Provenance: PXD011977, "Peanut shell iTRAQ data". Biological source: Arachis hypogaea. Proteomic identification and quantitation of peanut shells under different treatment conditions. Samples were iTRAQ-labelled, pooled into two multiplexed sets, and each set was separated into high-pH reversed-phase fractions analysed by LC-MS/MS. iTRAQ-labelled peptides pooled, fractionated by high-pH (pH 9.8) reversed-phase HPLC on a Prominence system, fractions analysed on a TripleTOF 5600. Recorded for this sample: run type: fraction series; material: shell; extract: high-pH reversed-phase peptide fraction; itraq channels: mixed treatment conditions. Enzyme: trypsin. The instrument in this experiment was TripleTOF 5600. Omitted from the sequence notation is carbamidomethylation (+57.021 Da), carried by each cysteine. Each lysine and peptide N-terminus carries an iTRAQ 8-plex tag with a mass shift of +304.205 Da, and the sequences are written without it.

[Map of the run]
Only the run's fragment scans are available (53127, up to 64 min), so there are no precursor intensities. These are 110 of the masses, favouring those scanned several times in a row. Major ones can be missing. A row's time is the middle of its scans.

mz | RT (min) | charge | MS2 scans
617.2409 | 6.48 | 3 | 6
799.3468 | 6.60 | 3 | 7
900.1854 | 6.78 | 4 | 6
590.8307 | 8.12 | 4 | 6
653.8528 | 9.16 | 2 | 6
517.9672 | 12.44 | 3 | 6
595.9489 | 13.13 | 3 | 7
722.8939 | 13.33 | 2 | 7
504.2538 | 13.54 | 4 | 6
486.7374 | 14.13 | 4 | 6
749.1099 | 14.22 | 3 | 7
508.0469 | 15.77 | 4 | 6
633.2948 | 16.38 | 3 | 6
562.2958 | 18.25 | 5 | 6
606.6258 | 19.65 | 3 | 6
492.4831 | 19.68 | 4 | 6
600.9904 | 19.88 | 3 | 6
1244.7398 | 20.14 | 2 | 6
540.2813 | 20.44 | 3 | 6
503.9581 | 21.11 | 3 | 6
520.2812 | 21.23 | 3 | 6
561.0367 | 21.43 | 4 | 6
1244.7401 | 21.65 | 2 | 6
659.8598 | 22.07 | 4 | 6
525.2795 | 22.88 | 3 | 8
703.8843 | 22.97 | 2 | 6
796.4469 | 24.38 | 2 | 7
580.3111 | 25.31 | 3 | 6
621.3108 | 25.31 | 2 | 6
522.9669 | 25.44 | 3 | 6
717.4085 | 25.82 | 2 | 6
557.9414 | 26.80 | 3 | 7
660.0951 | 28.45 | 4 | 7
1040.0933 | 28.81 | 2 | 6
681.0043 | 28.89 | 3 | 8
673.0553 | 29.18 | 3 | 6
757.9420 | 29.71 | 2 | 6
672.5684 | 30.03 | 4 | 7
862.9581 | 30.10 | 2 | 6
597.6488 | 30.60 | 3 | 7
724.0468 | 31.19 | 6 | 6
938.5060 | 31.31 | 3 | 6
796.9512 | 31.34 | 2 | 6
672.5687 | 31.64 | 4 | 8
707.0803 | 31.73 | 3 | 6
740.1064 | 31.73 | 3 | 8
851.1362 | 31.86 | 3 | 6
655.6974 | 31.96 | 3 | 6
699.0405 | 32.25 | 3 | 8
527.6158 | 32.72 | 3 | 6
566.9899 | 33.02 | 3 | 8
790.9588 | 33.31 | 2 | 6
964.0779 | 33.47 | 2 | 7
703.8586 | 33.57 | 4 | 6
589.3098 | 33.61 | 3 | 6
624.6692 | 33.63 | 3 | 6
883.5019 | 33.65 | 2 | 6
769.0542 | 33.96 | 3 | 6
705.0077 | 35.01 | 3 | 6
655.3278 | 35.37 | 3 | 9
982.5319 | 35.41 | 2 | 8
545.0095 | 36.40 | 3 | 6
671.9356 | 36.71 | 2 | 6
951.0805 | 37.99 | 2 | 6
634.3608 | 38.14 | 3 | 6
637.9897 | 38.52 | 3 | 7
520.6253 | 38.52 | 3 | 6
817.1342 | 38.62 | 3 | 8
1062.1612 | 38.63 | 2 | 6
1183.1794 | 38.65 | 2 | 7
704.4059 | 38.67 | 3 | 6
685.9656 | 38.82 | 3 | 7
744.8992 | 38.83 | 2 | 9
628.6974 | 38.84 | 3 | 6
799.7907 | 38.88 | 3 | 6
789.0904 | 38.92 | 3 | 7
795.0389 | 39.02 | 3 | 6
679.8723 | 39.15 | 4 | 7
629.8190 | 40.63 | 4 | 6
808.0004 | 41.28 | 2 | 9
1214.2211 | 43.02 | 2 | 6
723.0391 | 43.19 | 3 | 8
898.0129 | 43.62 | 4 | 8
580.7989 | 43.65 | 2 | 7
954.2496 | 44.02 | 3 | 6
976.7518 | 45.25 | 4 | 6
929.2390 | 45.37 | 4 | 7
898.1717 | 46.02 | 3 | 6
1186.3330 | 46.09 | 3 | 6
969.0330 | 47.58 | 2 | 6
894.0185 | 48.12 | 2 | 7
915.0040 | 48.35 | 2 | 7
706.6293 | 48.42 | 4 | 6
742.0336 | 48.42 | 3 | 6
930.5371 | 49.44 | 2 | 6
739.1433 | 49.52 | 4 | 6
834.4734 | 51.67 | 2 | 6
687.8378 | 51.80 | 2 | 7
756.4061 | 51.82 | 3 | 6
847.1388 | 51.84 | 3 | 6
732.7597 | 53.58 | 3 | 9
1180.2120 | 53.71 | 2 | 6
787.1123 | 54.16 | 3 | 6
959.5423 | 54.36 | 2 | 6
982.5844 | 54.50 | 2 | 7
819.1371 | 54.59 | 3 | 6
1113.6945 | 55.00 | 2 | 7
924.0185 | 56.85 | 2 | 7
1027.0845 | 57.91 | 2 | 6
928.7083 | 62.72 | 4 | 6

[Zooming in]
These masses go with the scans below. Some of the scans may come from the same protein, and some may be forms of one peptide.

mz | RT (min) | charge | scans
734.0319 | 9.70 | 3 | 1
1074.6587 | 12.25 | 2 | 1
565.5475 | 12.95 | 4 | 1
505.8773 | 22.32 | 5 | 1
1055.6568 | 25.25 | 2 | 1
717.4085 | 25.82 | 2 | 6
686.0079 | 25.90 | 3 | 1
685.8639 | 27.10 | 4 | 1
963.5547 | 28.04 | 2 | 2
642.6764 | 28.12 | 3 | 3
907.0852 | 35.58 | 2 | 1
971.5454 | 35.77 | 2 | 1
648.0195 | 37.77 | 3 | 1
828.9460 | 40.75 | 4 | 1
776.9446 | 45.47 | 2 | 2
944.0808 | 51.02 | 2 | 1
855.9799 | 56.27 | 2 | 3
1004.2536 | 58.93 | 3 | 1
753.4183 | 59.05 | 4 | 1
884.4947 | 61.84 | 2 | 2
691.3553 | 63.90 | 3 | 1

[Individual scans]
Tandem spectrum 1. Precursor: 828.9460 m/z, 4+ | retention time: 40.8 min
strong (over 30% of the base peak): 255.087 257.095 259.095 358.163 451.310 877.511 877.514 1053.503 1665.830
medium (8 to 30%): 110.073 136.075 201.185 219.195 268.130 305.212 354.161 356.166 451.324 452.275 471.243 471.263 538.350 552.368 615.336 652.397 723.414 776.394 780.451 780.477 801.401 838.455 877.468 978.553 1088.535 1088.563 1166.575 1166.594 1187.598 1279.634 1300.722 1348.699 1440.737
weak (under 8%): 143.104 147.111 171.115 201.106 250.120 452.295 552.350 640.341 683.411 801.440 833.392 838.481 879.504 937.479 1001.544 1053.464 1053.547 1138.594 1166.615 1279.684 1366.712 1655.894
Best hit: FYWHDILSGQNPTSVSVVTPPMTK (near certain)
Peak labels:
* 110.07 = immonium H
* 136.08 = immonium Y
* 305.21 = intact tag
* 451.32 = y_1
* 452.28 = b_1
* 552.37 = y_2
* 615.34 = b_2
* 640.34 = b_7^2+
* 683.41 = y_3
* 776.39 = b_10^2+
* 780.45 = y_4
* 877.51 = y_5
* 978.55 = y_6
* 1053.50 = b_5
* 1138.59 = a_6
* 1166.59 = b_6
* 1279.68 = b_7
* 1348.70 = b_8-18
* 1366.71 = b_8
* 1665.83 = b_11

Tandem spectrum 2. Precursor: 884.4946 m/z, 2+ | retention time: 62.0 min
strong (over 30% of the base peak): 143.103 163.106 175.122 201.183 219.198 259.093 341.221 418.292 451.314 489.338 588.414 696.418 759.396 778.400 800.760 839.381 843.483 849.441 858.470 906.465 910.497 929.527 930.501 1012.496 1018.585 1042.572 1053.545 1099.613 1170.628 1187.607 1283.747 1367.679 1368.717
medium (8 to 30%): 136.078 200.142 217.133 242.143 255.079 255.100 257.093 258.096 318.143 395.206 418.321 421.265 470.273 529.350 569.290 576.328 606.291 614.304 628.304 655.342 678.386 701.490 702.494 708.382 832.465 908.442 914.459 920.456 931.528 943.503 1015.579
Best hit: unknown

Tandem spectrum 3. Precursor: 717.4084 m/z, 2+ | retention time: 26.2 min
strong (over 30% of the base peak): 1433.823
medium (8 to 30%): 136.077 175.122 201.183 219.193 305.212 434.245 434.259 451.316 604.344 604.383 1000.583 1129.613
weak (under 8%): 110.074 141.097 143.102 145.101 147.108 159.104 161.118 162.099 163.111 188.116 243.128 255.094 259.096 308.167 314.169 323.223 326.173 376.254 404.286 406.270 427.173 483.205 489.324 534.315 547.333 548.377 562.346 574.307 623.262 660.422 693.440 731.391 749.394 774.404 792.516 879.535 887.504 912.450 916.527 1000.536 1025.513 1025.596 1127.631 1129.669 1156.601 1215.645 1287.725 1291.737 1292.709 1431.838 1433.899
Best hit: ELLQQITER (very likely)
Peak labels:
* 175.12 = y_1
* 305.21 = intact tag
* 434.26 = b_1
* 547.33 = b_2
* 660.42 = b_3
* 774.40 = y_6
* 887.50 = y_7
* 916.53 = b_5
* 1000.58 = y_8
* 1433.82 = parent

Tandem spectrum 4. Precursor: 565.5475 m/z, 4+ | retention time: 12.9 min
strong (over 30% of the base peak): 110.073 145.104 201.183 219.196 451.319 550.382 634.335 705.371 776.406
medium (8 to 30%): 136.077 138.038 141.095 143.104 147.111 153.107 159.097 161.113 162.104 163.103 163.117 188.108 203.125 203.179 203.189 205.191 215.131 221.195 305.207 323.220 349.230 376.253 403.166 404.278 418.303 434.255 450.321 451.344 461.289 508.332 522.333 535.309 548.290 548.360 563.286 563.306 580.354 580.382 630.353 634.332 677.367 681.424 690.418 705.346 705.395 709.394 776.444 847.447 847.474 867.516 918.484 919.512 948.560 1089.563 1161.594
Best hit: EEAAAAAQDGN(deam)GSVMVK at M+2 (likely); else EEAAAAAQDGNGSVMVK at M+3 (long shot)
A deamidated peptide is hard to tell from a heavier isotope of the unmodified one.
Peak labels, taking the likeliest candidate:
* 434.26 = b_1
* 451.32 = y_1
* 535.31 = a_2
* 550.38 = y_2
* 563.31 = b_2
* 634.34 = b_3
* 681.42 = y_3
* 705.37 = b_4
* 776.41 = b_5
* 847.45 = b_6
* 867.52 = y_5
* 918.48 = b_7

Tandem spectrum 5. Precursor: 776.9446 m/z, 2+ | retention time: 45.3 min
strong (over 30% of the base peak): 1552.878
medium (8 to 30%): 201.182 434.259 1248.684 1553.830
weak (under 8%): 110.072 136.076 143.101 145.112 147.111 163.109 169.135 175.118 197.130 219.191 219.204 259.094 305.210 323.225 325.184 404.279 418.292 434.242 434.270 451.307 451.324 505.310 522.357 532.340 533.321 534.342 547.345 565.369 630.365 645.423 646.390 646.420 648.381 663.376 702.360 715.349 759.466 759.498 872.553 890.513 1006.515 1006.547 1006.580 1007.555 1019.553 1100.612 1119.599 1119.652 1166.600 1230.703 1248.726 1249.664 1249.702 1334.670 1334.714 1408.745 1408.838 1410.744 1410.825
Best hit: EITLEEFLVR (very likely)
Peak labels:
* 175.12 = y_1
* 305.21 = intact tag
* 434.26 = b_1
* 534.34 = y_4
* 547.35 = b_2
* 630.37 = b_3-18
* 648.38 = b_3
* 663.38 = y_5
* 890.51 = b_5
* 1006.55 = y_8
* 1019.55 = b_6
* 1119.65 = y_9
* 1552.88 = parent

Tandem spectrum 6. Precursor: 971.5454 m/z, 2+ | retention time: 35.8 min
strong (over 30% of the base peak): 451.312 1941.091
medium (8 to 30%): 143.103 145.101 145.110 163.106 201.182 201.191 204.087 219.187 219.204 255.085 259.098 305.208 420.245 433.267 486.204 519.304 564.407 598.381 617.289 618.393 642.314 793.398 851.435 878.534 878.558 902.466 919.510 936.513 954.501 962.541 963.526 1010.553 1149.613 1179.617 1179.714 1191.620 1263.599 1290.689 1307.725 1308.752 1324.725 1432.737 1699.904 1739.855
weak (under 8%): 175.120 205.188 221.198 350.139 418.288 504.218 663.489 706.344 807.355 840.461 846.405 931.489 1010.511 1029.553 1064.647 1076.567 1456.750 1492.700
Best hit: DVVFTYDVTFK (likely)
Peak labels:
* 420.25 = b_1
* 451.31 = y_1
* 519.30 = b_2
* 598.38 = y_2
* 962.54 = parent-18^2+
* 1029.55 = b_6
* 1324.73 = y_8

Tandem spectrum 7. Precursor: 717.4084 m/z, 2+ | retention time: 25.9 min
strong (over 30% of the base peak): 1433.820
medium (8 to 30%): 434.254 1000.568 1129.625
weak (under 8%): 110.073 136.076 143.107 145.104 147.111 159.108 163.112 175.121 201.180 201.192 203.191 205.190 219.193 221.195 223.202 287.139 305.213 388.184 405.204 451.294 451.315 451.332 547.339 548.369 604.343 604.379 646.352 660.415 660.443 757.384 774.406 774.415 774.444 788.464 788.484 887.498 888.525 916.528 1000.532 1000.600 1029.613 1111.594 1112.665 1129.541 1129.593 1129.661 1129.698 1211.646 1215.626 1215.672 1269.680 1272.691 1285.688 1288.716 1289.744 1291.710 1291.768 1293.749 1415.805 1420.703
The same precursor as scan 3 and at about the same time. Shared peaks include that scan's b_1, b_2, b_3, b_5, y_1, y_6, y_7 and y_8.
Best hit: ELLQQITER (near certain)
Peak labels:
* 175.12 = y_1
* 287.14 = y_2-17
* 305.21 = intact tag
* 388.18 = y_3-17
* 405.20 = y_3
* 434.25 = b_1
* 547.34 = b_2
* 646.35 = y_5
* 660.42 = b_3
* 757.38 = y_6-17
* 774.42 = y_6
* 788.48 = b_4
* 887.50 = y_7
* 916.53 = b_5
* 1000.57 = y_8
* 1029.61 = b_6
* 1112.67 = b_7-18
* 1433.82 = parent

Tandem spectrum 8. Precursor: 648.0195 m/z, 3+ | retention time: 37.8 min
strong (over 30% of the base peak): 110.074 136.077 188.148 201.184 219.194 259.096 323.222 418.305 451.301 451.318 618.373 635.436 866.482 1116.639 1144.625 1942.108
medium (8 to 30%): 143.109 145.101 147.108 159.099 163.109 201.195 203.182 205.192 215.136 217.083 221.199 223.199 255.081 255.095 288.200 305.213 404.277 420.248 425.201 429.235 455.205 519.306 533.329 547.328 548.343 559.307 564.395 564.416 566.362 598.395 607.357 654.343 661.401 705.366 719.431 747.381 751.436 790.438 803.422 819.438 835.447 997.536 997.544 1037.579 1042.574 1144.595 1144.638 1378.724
Best hit: DVVFTYDVTFK (toss-up)
Peak labels:
* 136.08 = immonium Y
* 305.21 = intact tag
* 451.32 = y_1
* 519.31 = b_2
* 598.40 = y_2
* 618.37 = b_3
* 654.34 = y_8-17^2+
* 866.48 = b_5
* 1144.60 = b_7

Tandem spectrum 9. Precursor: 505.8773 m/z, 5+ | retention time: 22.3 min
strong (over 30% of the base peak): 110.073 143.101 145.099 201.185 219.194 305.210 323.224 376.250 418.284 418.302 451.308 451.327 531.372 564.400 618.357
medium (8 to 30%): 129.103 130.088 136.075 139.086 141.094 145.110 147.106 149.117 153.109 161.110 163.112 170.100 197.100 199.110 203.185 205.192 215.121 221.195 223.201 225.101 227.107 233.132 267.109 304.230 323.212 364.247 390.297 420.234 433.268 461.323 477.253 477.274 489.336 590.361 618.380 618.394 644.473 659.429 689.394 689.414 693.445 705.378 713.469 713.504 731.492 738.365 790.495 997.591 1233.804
Best hit: unknown

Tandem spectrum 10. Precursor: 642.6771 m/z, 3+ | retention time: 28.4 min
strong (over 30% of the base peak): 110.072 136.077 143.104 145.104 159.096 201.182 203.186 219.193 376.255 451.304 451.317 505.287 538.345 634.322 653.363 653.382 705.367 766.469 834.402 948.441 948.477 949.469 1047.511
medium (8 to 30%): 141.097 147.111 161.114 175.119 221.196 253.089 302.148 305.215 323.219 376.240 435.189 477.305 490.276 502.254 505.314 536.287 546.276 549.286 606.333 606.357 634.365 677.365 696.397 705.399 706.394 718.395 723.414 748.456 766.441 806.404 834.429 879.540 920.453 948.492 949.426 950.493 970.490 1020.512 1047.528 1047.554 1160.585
Best hit: AEEAENVILDSK (near certain)
Peak labels:
* 376.26 = b_1
* 451.32 = y_1
* 477.31 = a_2
* 505.29 = b_2
* 538.35 = y_2
* 606.33 = a_3
* 634.32 = b_3
* 653.38 = y_3
* 705.37 = b_4
* 748.46 = y_4-18
* 766.47 = y_4
* 834.40 = b_5
* 879.54 = y_5
* 920.45 = a_6
* 948.44 = b_6
* 1047.53 = b_7
* 1160.59 = b_8

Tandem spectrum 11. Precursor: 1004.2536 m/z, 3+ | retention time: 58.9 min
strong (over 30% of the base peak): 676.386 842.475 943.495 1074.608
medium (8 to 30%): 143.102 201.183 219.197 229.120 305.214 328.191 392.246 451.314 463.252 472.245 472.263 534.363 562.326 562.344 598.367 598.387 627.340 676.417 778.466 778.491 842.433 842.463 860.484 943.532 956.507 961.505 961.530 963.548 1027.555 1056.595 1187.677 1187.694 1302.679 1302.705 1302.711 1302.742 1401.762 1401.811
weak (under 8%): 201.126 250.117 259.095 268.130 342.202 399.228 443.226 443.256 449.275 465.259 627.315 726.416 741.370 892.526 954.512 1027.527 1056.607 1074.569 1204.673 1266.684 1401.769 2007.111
Best hit: SGLNPSTLLDVLDLGAIANPM(ox)FK (near certain)
Peak labels:
* 229.12 = internal-LD
* 305.21 = intact tag
* 342.20 = internal-LLD
* 392.25 = b_1
* 451.31 = y_1
* 534.36 = a_3
* 562.34 = b_3
* 598.39 = y_2
* 676.39 = b_4
* 842.46 = b_6-18
* 842.48 = y_4
* 860.48 = b_6
* 943.53 = b_7-18
* 956.51 = y_5
* 961.53 = b_7
* 1027.56 = y_6
* 1056.60 = b_8-18
* 1074.61 = b_8
* 1187.69 = b_9
* 1302.71 = b_10
* 1401.77 = b_11

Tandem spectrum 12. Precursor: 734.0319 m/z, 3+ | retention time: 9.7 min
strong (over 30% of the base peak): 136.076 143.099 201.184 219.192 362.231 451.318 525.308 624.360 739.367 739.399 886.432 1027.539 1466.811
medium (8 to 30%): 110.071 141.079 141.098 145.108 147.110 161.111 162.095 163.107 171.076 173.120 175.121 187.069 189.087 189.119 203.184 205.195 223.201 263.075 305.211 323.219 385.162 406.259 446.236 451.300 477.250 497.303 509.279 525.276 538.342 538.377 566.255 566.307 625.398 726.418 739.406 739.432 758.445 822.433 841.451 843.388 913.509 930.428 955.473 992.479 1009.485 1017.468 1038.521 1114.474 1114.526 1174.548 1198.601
Best hit: GYVDM(ox)STVDADTSSK (near certain)
Peak labels:
* 136.08 = immonium Y
* 305.21 = intact tag
* 362.23 = b_1
* 451.32 = y_1
* 497.30 = a_2
* 525.31 = b_2
* 538.34 = y_2
* 624.36 = b_3
* 726.42 = y_4
* 739.40 = b_4
* 841.45 = y_5
* 886.43 = b_5
* 1027.54 = y_7

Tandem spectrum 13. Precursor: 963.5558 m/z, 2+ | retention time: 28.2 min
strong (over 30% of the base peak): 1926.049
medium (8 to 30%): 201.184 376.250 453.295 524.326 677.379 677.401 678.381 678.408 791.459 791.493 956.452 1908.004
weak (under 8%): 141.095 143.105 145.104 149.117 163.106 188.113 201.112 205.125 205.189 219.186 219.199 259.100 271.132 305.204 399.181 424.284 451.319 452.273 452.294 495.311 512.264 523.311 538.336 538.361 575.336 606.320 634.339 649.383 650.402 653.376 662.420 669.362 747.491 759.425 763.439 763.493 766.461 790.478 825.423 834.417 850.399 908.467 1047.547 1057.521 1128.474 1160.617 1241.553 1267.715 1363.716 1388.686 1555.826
The same neutral mass as scan 10, at another charge and at about the same time. Shared peaks include scan 10's b_1, b_5, b_7, y_1, y_3 and y_4.
Best hit: AEEAENVILDSK (very likely)
Peak labels:
* 376.25 = b_1
* 451.32 = y_1
* 634.34 = b_3
* 653.38 = y_3
* 766.46 = y_4
* 834.42 = b_5
* 1047.55 = b_7
* 1160.62 = b_8

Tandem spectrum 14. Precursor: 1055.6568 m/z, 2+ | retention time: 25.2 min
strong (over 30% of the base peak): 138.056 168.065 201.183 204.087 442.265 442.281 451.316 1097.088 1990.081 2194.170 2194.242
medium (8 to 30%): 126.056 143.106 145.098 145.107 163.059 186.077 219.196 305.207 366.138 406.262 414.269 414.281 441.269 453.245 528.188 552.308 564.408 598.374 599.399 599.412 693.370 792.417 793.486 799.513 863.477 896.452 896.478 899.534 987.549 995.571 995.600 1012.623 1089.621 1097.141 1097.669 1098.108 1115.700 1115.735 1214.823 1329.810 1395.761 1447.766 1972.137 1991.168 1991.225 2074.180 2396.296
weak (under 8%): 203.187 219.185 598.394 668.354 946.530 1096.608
Best hit: unassigned

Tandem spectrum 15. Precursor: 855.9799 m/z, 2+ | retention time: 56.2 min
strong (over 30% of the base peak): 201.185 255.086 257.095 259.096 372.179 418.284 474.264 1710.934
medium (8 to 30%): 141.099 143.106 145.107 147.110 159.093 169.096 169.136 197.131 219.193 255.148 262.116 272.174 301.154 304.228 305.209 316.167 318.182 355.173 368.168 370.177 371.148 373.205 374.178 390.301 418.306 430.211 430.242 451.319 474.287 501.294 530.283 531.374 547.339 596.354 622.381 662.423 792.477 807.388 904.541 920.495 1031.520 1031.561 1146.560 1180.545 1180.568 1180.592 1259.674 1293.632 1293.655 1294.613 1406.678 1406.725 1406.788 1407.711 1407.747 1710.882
Best hit: IIMELFADTTPR (near certain)
Peak labels:
* 255.15 = y_2-17
* 272.17 = y_2
* 390.30 = a_1
* 474.26 = y_4
* 531.37 = b_2
* 662.42 = b_3
* 807.39 = y_7
* 904.54 = b_5
* 920.50 = y_8
* 1031.52 = y_9-18
* 1180.57 = y_10
* 1293.66 = y_11
* 1710.93 = parent

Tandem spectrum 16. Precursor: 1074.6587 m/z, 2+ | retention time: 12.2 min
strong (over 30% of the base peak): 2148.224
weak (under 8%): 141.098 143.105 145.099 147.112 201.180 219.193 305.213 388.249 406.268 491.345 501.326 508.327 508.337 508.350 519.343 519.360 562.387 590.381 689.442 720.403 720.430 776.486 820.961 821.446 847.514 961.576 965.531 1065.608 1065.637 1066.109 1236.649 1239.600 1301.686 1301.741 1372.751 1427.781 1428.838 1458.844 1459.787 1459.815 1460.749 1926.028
Best hit: TLSGGLQSPRAEVPK (very likely)
Peak labels:
* 305.21 = intact tag
* 406.27 = b_1
* 491.35 = a_2
* 501.33 = b_2-18
* 519.34 = b_2
* 720.43 = b_5
* 776.49 = y_4
* 847.51 = y_5
* 961.58 = b_7
* 1065.64 = parent-18^2+
* 1066.11 = parent-17^2+
* 1301.74 = b_10
* 1428.84 = y_10

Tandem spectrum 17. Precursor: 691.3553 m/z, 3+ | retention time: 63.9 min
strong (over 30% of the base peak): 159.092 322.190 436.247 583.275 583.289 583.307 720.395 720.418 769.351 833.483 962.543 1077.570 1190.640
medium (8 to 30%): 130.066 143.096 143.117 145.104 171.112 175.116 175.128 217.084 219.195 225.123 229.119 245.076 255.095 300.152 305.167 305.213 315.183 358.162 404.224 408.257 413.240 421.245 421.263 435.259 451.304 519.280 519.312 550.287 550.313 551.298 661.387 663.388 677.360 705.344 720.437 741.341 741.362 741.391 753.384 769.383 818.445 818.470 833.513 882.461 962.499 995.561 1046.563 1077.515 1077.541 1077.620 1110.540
Best hit: MM(ox)WLIDELGIEVFR (toss-up); else M(ox)MWLIDELGIEVFR (toss-up)
These differ only in where the modification sits.
Peak labels, taking the likeliest candidate:
* 159.09 = immonium W
* 175.12 = y_1
* 305.17 = y_2-17
* 305.21 = intact tag
* 322.19 = y_2
* 358.16 = internal-IDE
* 404.22 = y_3-17
* 408.26 = a_1
* 413.24 = internal-ELGI
* 421.26 = y_3
* 436.25 = b_1
* 550.31 = y_4
* 583.29 = b_2
* 663.39 = y_5
* 720.40 = y_6
* 741.36 = a_3
* 769.38 = b_3
* 833.48 = y_7
* 882.46 = b_4
* 962.54 = y_8
* 995.56 = b_5
* 1077.57 = y_9
* 1190.64 = y_10

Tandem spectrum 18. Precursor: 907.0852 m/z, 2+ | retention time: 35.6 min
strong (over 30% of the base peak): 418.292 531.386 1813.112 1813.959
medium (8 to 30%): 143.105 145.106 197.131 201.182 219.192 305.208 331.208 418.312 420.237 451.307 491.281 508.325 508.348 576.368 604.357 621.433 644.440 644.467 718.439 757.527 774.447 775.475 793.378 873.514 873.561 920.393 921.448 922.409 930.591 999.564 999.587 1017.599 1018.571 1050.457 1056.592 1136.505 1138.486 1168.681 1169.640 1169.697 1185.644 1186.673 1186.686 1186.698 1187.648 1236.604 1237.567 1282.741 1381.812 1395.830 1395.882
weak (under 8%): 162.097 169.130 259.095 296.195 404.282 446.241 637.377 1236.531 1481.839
Best hit: ILIIGGTGYIGK (near certain)
Peak labels:
* 418.29 = b_1
* 491.28 = y_7-18^2+
* 508.35 = y_2
* 531.39 = b_2
* 621.43 = y_3
* 644.47 = b_3
* 999.59 = y_7
* 1056.59 = y_8
* 1169.70 = y_9
* 1395.83 = y_11
Likely interfering peptide: DAILGVGSPAPVVVSEGANTMDVGR, 3+, precursor 905.83. Ions: y_4 446.24, b_8 1017.60, y_11 1136.51, b_11 1282.74, b_12 1381.81

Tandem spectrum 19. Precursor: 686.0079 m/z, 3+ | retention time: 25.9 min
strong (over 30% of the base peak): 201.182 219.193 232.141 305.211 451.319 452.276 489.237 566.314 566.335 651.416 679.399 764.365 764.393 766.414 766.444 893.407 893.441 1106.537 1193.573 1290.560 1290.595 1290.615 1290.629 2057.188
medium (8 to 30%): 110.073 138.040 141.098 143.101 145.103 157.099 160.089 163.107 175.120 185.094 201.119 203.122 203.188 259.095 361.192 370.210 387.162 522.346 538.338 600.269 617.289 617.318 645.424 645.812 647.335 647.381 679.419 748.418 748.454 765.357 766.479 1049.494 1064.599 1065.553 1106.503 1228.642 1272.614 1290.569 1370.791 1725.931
Best hit: FNLSPSGGVEFQQEGR (near certain)
Peak labels:
* 175.12 = y_1
* 232.14 = y_2
* 305.21 = intact tag
* 452.28 = b_1
* 489.24 = y_4
* 538.34 = a_2
* 566.31 = b_2
* 600.27 = y_5-17
* 617.29 = y_5
* 645.81 = y_12^2+
* 651.42 = a_3
* 679.40 = b_3
* 748.42 = b_4-18
* 764.37 = y_6
* 766.44 = b_4
* 893.41 = y_7
* 1049.49 = y_9
* 1106.54 = y_10
* 1193.57 = y_11
* 1272.61 = y_12-18
* 1290.62 = y_12

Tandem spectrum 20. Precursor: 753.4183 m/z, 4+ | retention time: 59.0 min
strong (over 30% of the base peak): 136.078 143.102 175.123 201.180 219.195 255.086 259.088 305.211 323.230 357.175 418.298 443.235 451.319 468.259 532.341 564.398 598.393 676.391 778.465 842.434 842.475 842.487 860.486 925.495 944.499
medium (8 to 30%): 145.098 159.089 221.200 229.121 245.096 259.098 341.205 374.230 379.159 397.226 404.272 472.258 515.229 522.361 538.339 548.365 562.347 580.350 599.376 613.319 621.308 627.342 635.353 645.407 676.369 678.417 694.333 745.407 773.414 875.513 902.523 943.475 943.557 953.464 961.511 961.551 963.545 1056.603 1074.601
Same neutral mass as scan 11, at another charge and at about the same time. Shared peaks include scan 11's b_3, b_4, b_6, b_7, b_8, y_1, y_2 and y_4.
Best hit: SGLNPSTLLDVLDLGAIANPM(ox)FK (very likely)
Peak labels:
* 305.21 = intact tag
* 357.18 = internal-DLGA
* 451.32 = y_1
* 562.35 = b_3
* 598.39 = y_2
* 676.39 = b_4
* 842.48 = y_4
* 860.49 = b_6
* 944.50 = b_7-17
* 961.51 = b_7
* 1056.60 = b_8-18
* 1074.60 = b_8

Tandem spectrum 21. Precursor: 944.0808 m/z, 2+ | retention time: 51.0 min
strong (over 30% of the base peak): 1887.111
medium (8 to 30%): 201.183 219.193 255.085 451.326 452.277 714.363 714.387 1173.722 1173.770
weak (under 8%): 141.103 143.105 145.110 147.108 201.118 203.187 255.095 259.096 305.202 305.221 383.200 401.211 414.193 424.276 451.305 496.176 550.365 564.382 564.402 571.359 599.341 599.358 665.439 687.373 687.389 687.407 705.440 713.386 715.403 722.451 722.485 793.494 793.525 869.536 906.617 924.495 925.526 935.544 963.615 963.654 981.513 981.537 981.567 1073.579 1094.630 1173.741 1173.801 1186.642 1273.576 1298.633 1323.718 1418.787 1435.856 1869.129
Best hit: FFDPLGLAGTIK (near certain)
Peak labels:
* 451.33 = y_1
* 452.28 = b_1
* 564.40 = y_2
* 571.36 = a_2
* 599.34 = b_2
* 665.44 = y_3
* 705.44 = y_4-17
* 714.39 = b_3
* 722.49 = y_4
* 793.49 = y_5
* 935.54 = parent-17^2+
* 963.62 = y_7
* 981.54 = b_6
* 1094.63 = b_7
* 1173.74 = y_9
* 1323.72 = b_10
* 1418.79 = b_11-18
* 1435.86 = y_11
* 1887.11 = parent

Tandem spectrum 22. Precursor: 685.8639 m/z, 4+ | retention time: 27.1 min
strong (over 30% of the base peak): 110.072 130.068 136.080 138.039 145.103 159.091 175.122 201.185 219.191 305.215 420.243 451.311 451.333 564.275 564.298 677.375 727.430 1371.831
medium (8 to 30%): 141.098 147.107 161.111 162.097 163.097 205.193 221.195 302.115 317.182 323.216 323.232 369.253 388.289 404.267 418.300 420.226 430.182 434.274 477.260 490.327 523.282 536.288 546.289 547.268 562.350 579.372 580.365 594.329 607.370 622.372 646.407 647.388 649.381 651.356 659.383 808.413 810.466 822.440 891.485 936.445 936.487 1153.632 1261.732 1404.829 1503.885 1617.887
Best hit: DGSIMQWDVSTGKFEK (near certain)
Peak labels:
* 159.09 = immonium W
* 305.22 = intact tag
* 420.24 = b_1
* 451.31 = y_1
* 477.26 = b_2
* 536.29 = a_3
* 546.29 = b_3-18
* 562.35 = y_2-18
* 564.30 = b_3
* 580.37 = y_2
* 649.38 = a_4
* 677.38 = b_4
* 727.43 = y_3
* 808.41 = b_5
* 936.49 = b_6
* 1404.83 = y_7
* 1503.89 = y_8

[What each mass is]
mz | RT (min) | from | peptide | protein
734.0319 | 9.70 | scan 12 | GYVDM(ox)STVDADTSSK | Glyoxylate/succinic semialdehyde reductase (A0A445EID0)
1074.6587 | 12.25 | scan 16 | TLSGGLQSPRAEVPK | IQ domain-containing protein (A0A445E7C0)
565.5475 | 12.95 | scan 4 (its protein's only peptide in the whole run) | EEAAAAAQDGN(deam)GSVMVK at M+2 (uncertain) | DNA gyrase subunit A, chloroplastic/mitochondrial (A0A445B1K5) (rests on one peptide)
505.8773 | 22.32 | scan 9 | no label | -
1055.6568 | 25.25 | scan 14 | no label | -
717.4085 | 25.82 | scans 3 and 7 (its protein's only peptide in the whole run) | ELLQQITER | starch synthase (A0A444X849) (rests on one peptide)
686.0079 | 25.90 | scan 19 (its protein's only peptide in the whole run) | FNLSPSGGVEFQQEGR | TCP domain-containing protein (A0A444ZC14) (rests on one peptide)
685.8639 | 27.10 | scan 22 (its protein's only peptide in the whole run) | DGSIMQWDVSTGKFEK | Uncharacterized protein (A0A445DJ09) (rests on one peptide)
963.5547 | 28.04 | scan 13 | AEEAENVILDSK | Uncharacterized protein (A0A445BRQ3)
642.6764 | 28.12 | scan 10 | AEEAENVILDSK | Uncharacterized protein (A0A445BRQ3)
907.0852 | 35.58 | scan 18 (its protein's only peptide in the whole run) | ILIIGGTGYIGK | NmrA-like domain-containing protein (A0A445BR63) (rests on one peptide)
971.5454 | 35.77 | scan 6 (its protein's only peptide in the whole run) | DVVFTYDVTFK (uncertain) | Transmembrane 9 superfamily member (A0A444XD67), if the peptide is right (rests on one peptide)
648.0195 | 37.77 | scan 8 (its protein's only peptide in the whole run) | DVVFTYDVTFK (uncertain) | Transmembrane 9 superfamily member (A0A444XD67), if the peptide is right (rests on one peptide)
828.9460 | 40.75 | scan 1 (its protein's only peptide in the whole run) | FYWHDILSGQNPTSVSVVTPPMTK | Dirigent protein (A0A445AKX5) (rests on one peptide)
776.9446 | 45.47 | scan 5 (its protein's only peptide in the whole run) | EITLEEFLVR | BZIP domain-containing protein (A0A445BS47) (rests on one peptide)
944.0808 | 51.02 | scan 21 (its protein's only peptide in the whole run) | FFDPLGLAGTIK | Chlorophyll a-b binding protein, chloroplastic (A0A444WZ23) (rests on one peptide)
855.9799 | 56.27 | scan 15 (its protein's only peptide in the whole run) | IIMELFADTTPR | Peptidyl-prolyl cis-trans isomerase (A0A444XS96) (rests on one peptide)
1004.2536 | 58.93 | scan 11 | SGLNPSTLLDVLDLGAIANPM(ox)FK | Glyoxylate/succinic semialdehyde reductase (A0A445EID0)
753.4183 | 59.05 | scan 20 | SGLNPSTLLDVLDLGAIANPM(ox)FK | Glyoxylate/succinic semialdehyde reductase (A0A445EID0)
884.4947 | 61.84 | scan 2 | no label | -
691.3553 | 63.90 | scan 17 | MM(ox)WLIDELGIEVFR (site uncertain) | Ferredoxin--nitrite reductase, chloroplastic (A0A444X377)

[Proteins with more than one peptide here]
- Scans 11, 12 and 20: 2 peptides of Glyoxylate/succinic semialdehyde reductase (Ahy_A02g009788, A0A445EID0). These scans cover residues 89-103 and 194-216 of its 291 residues.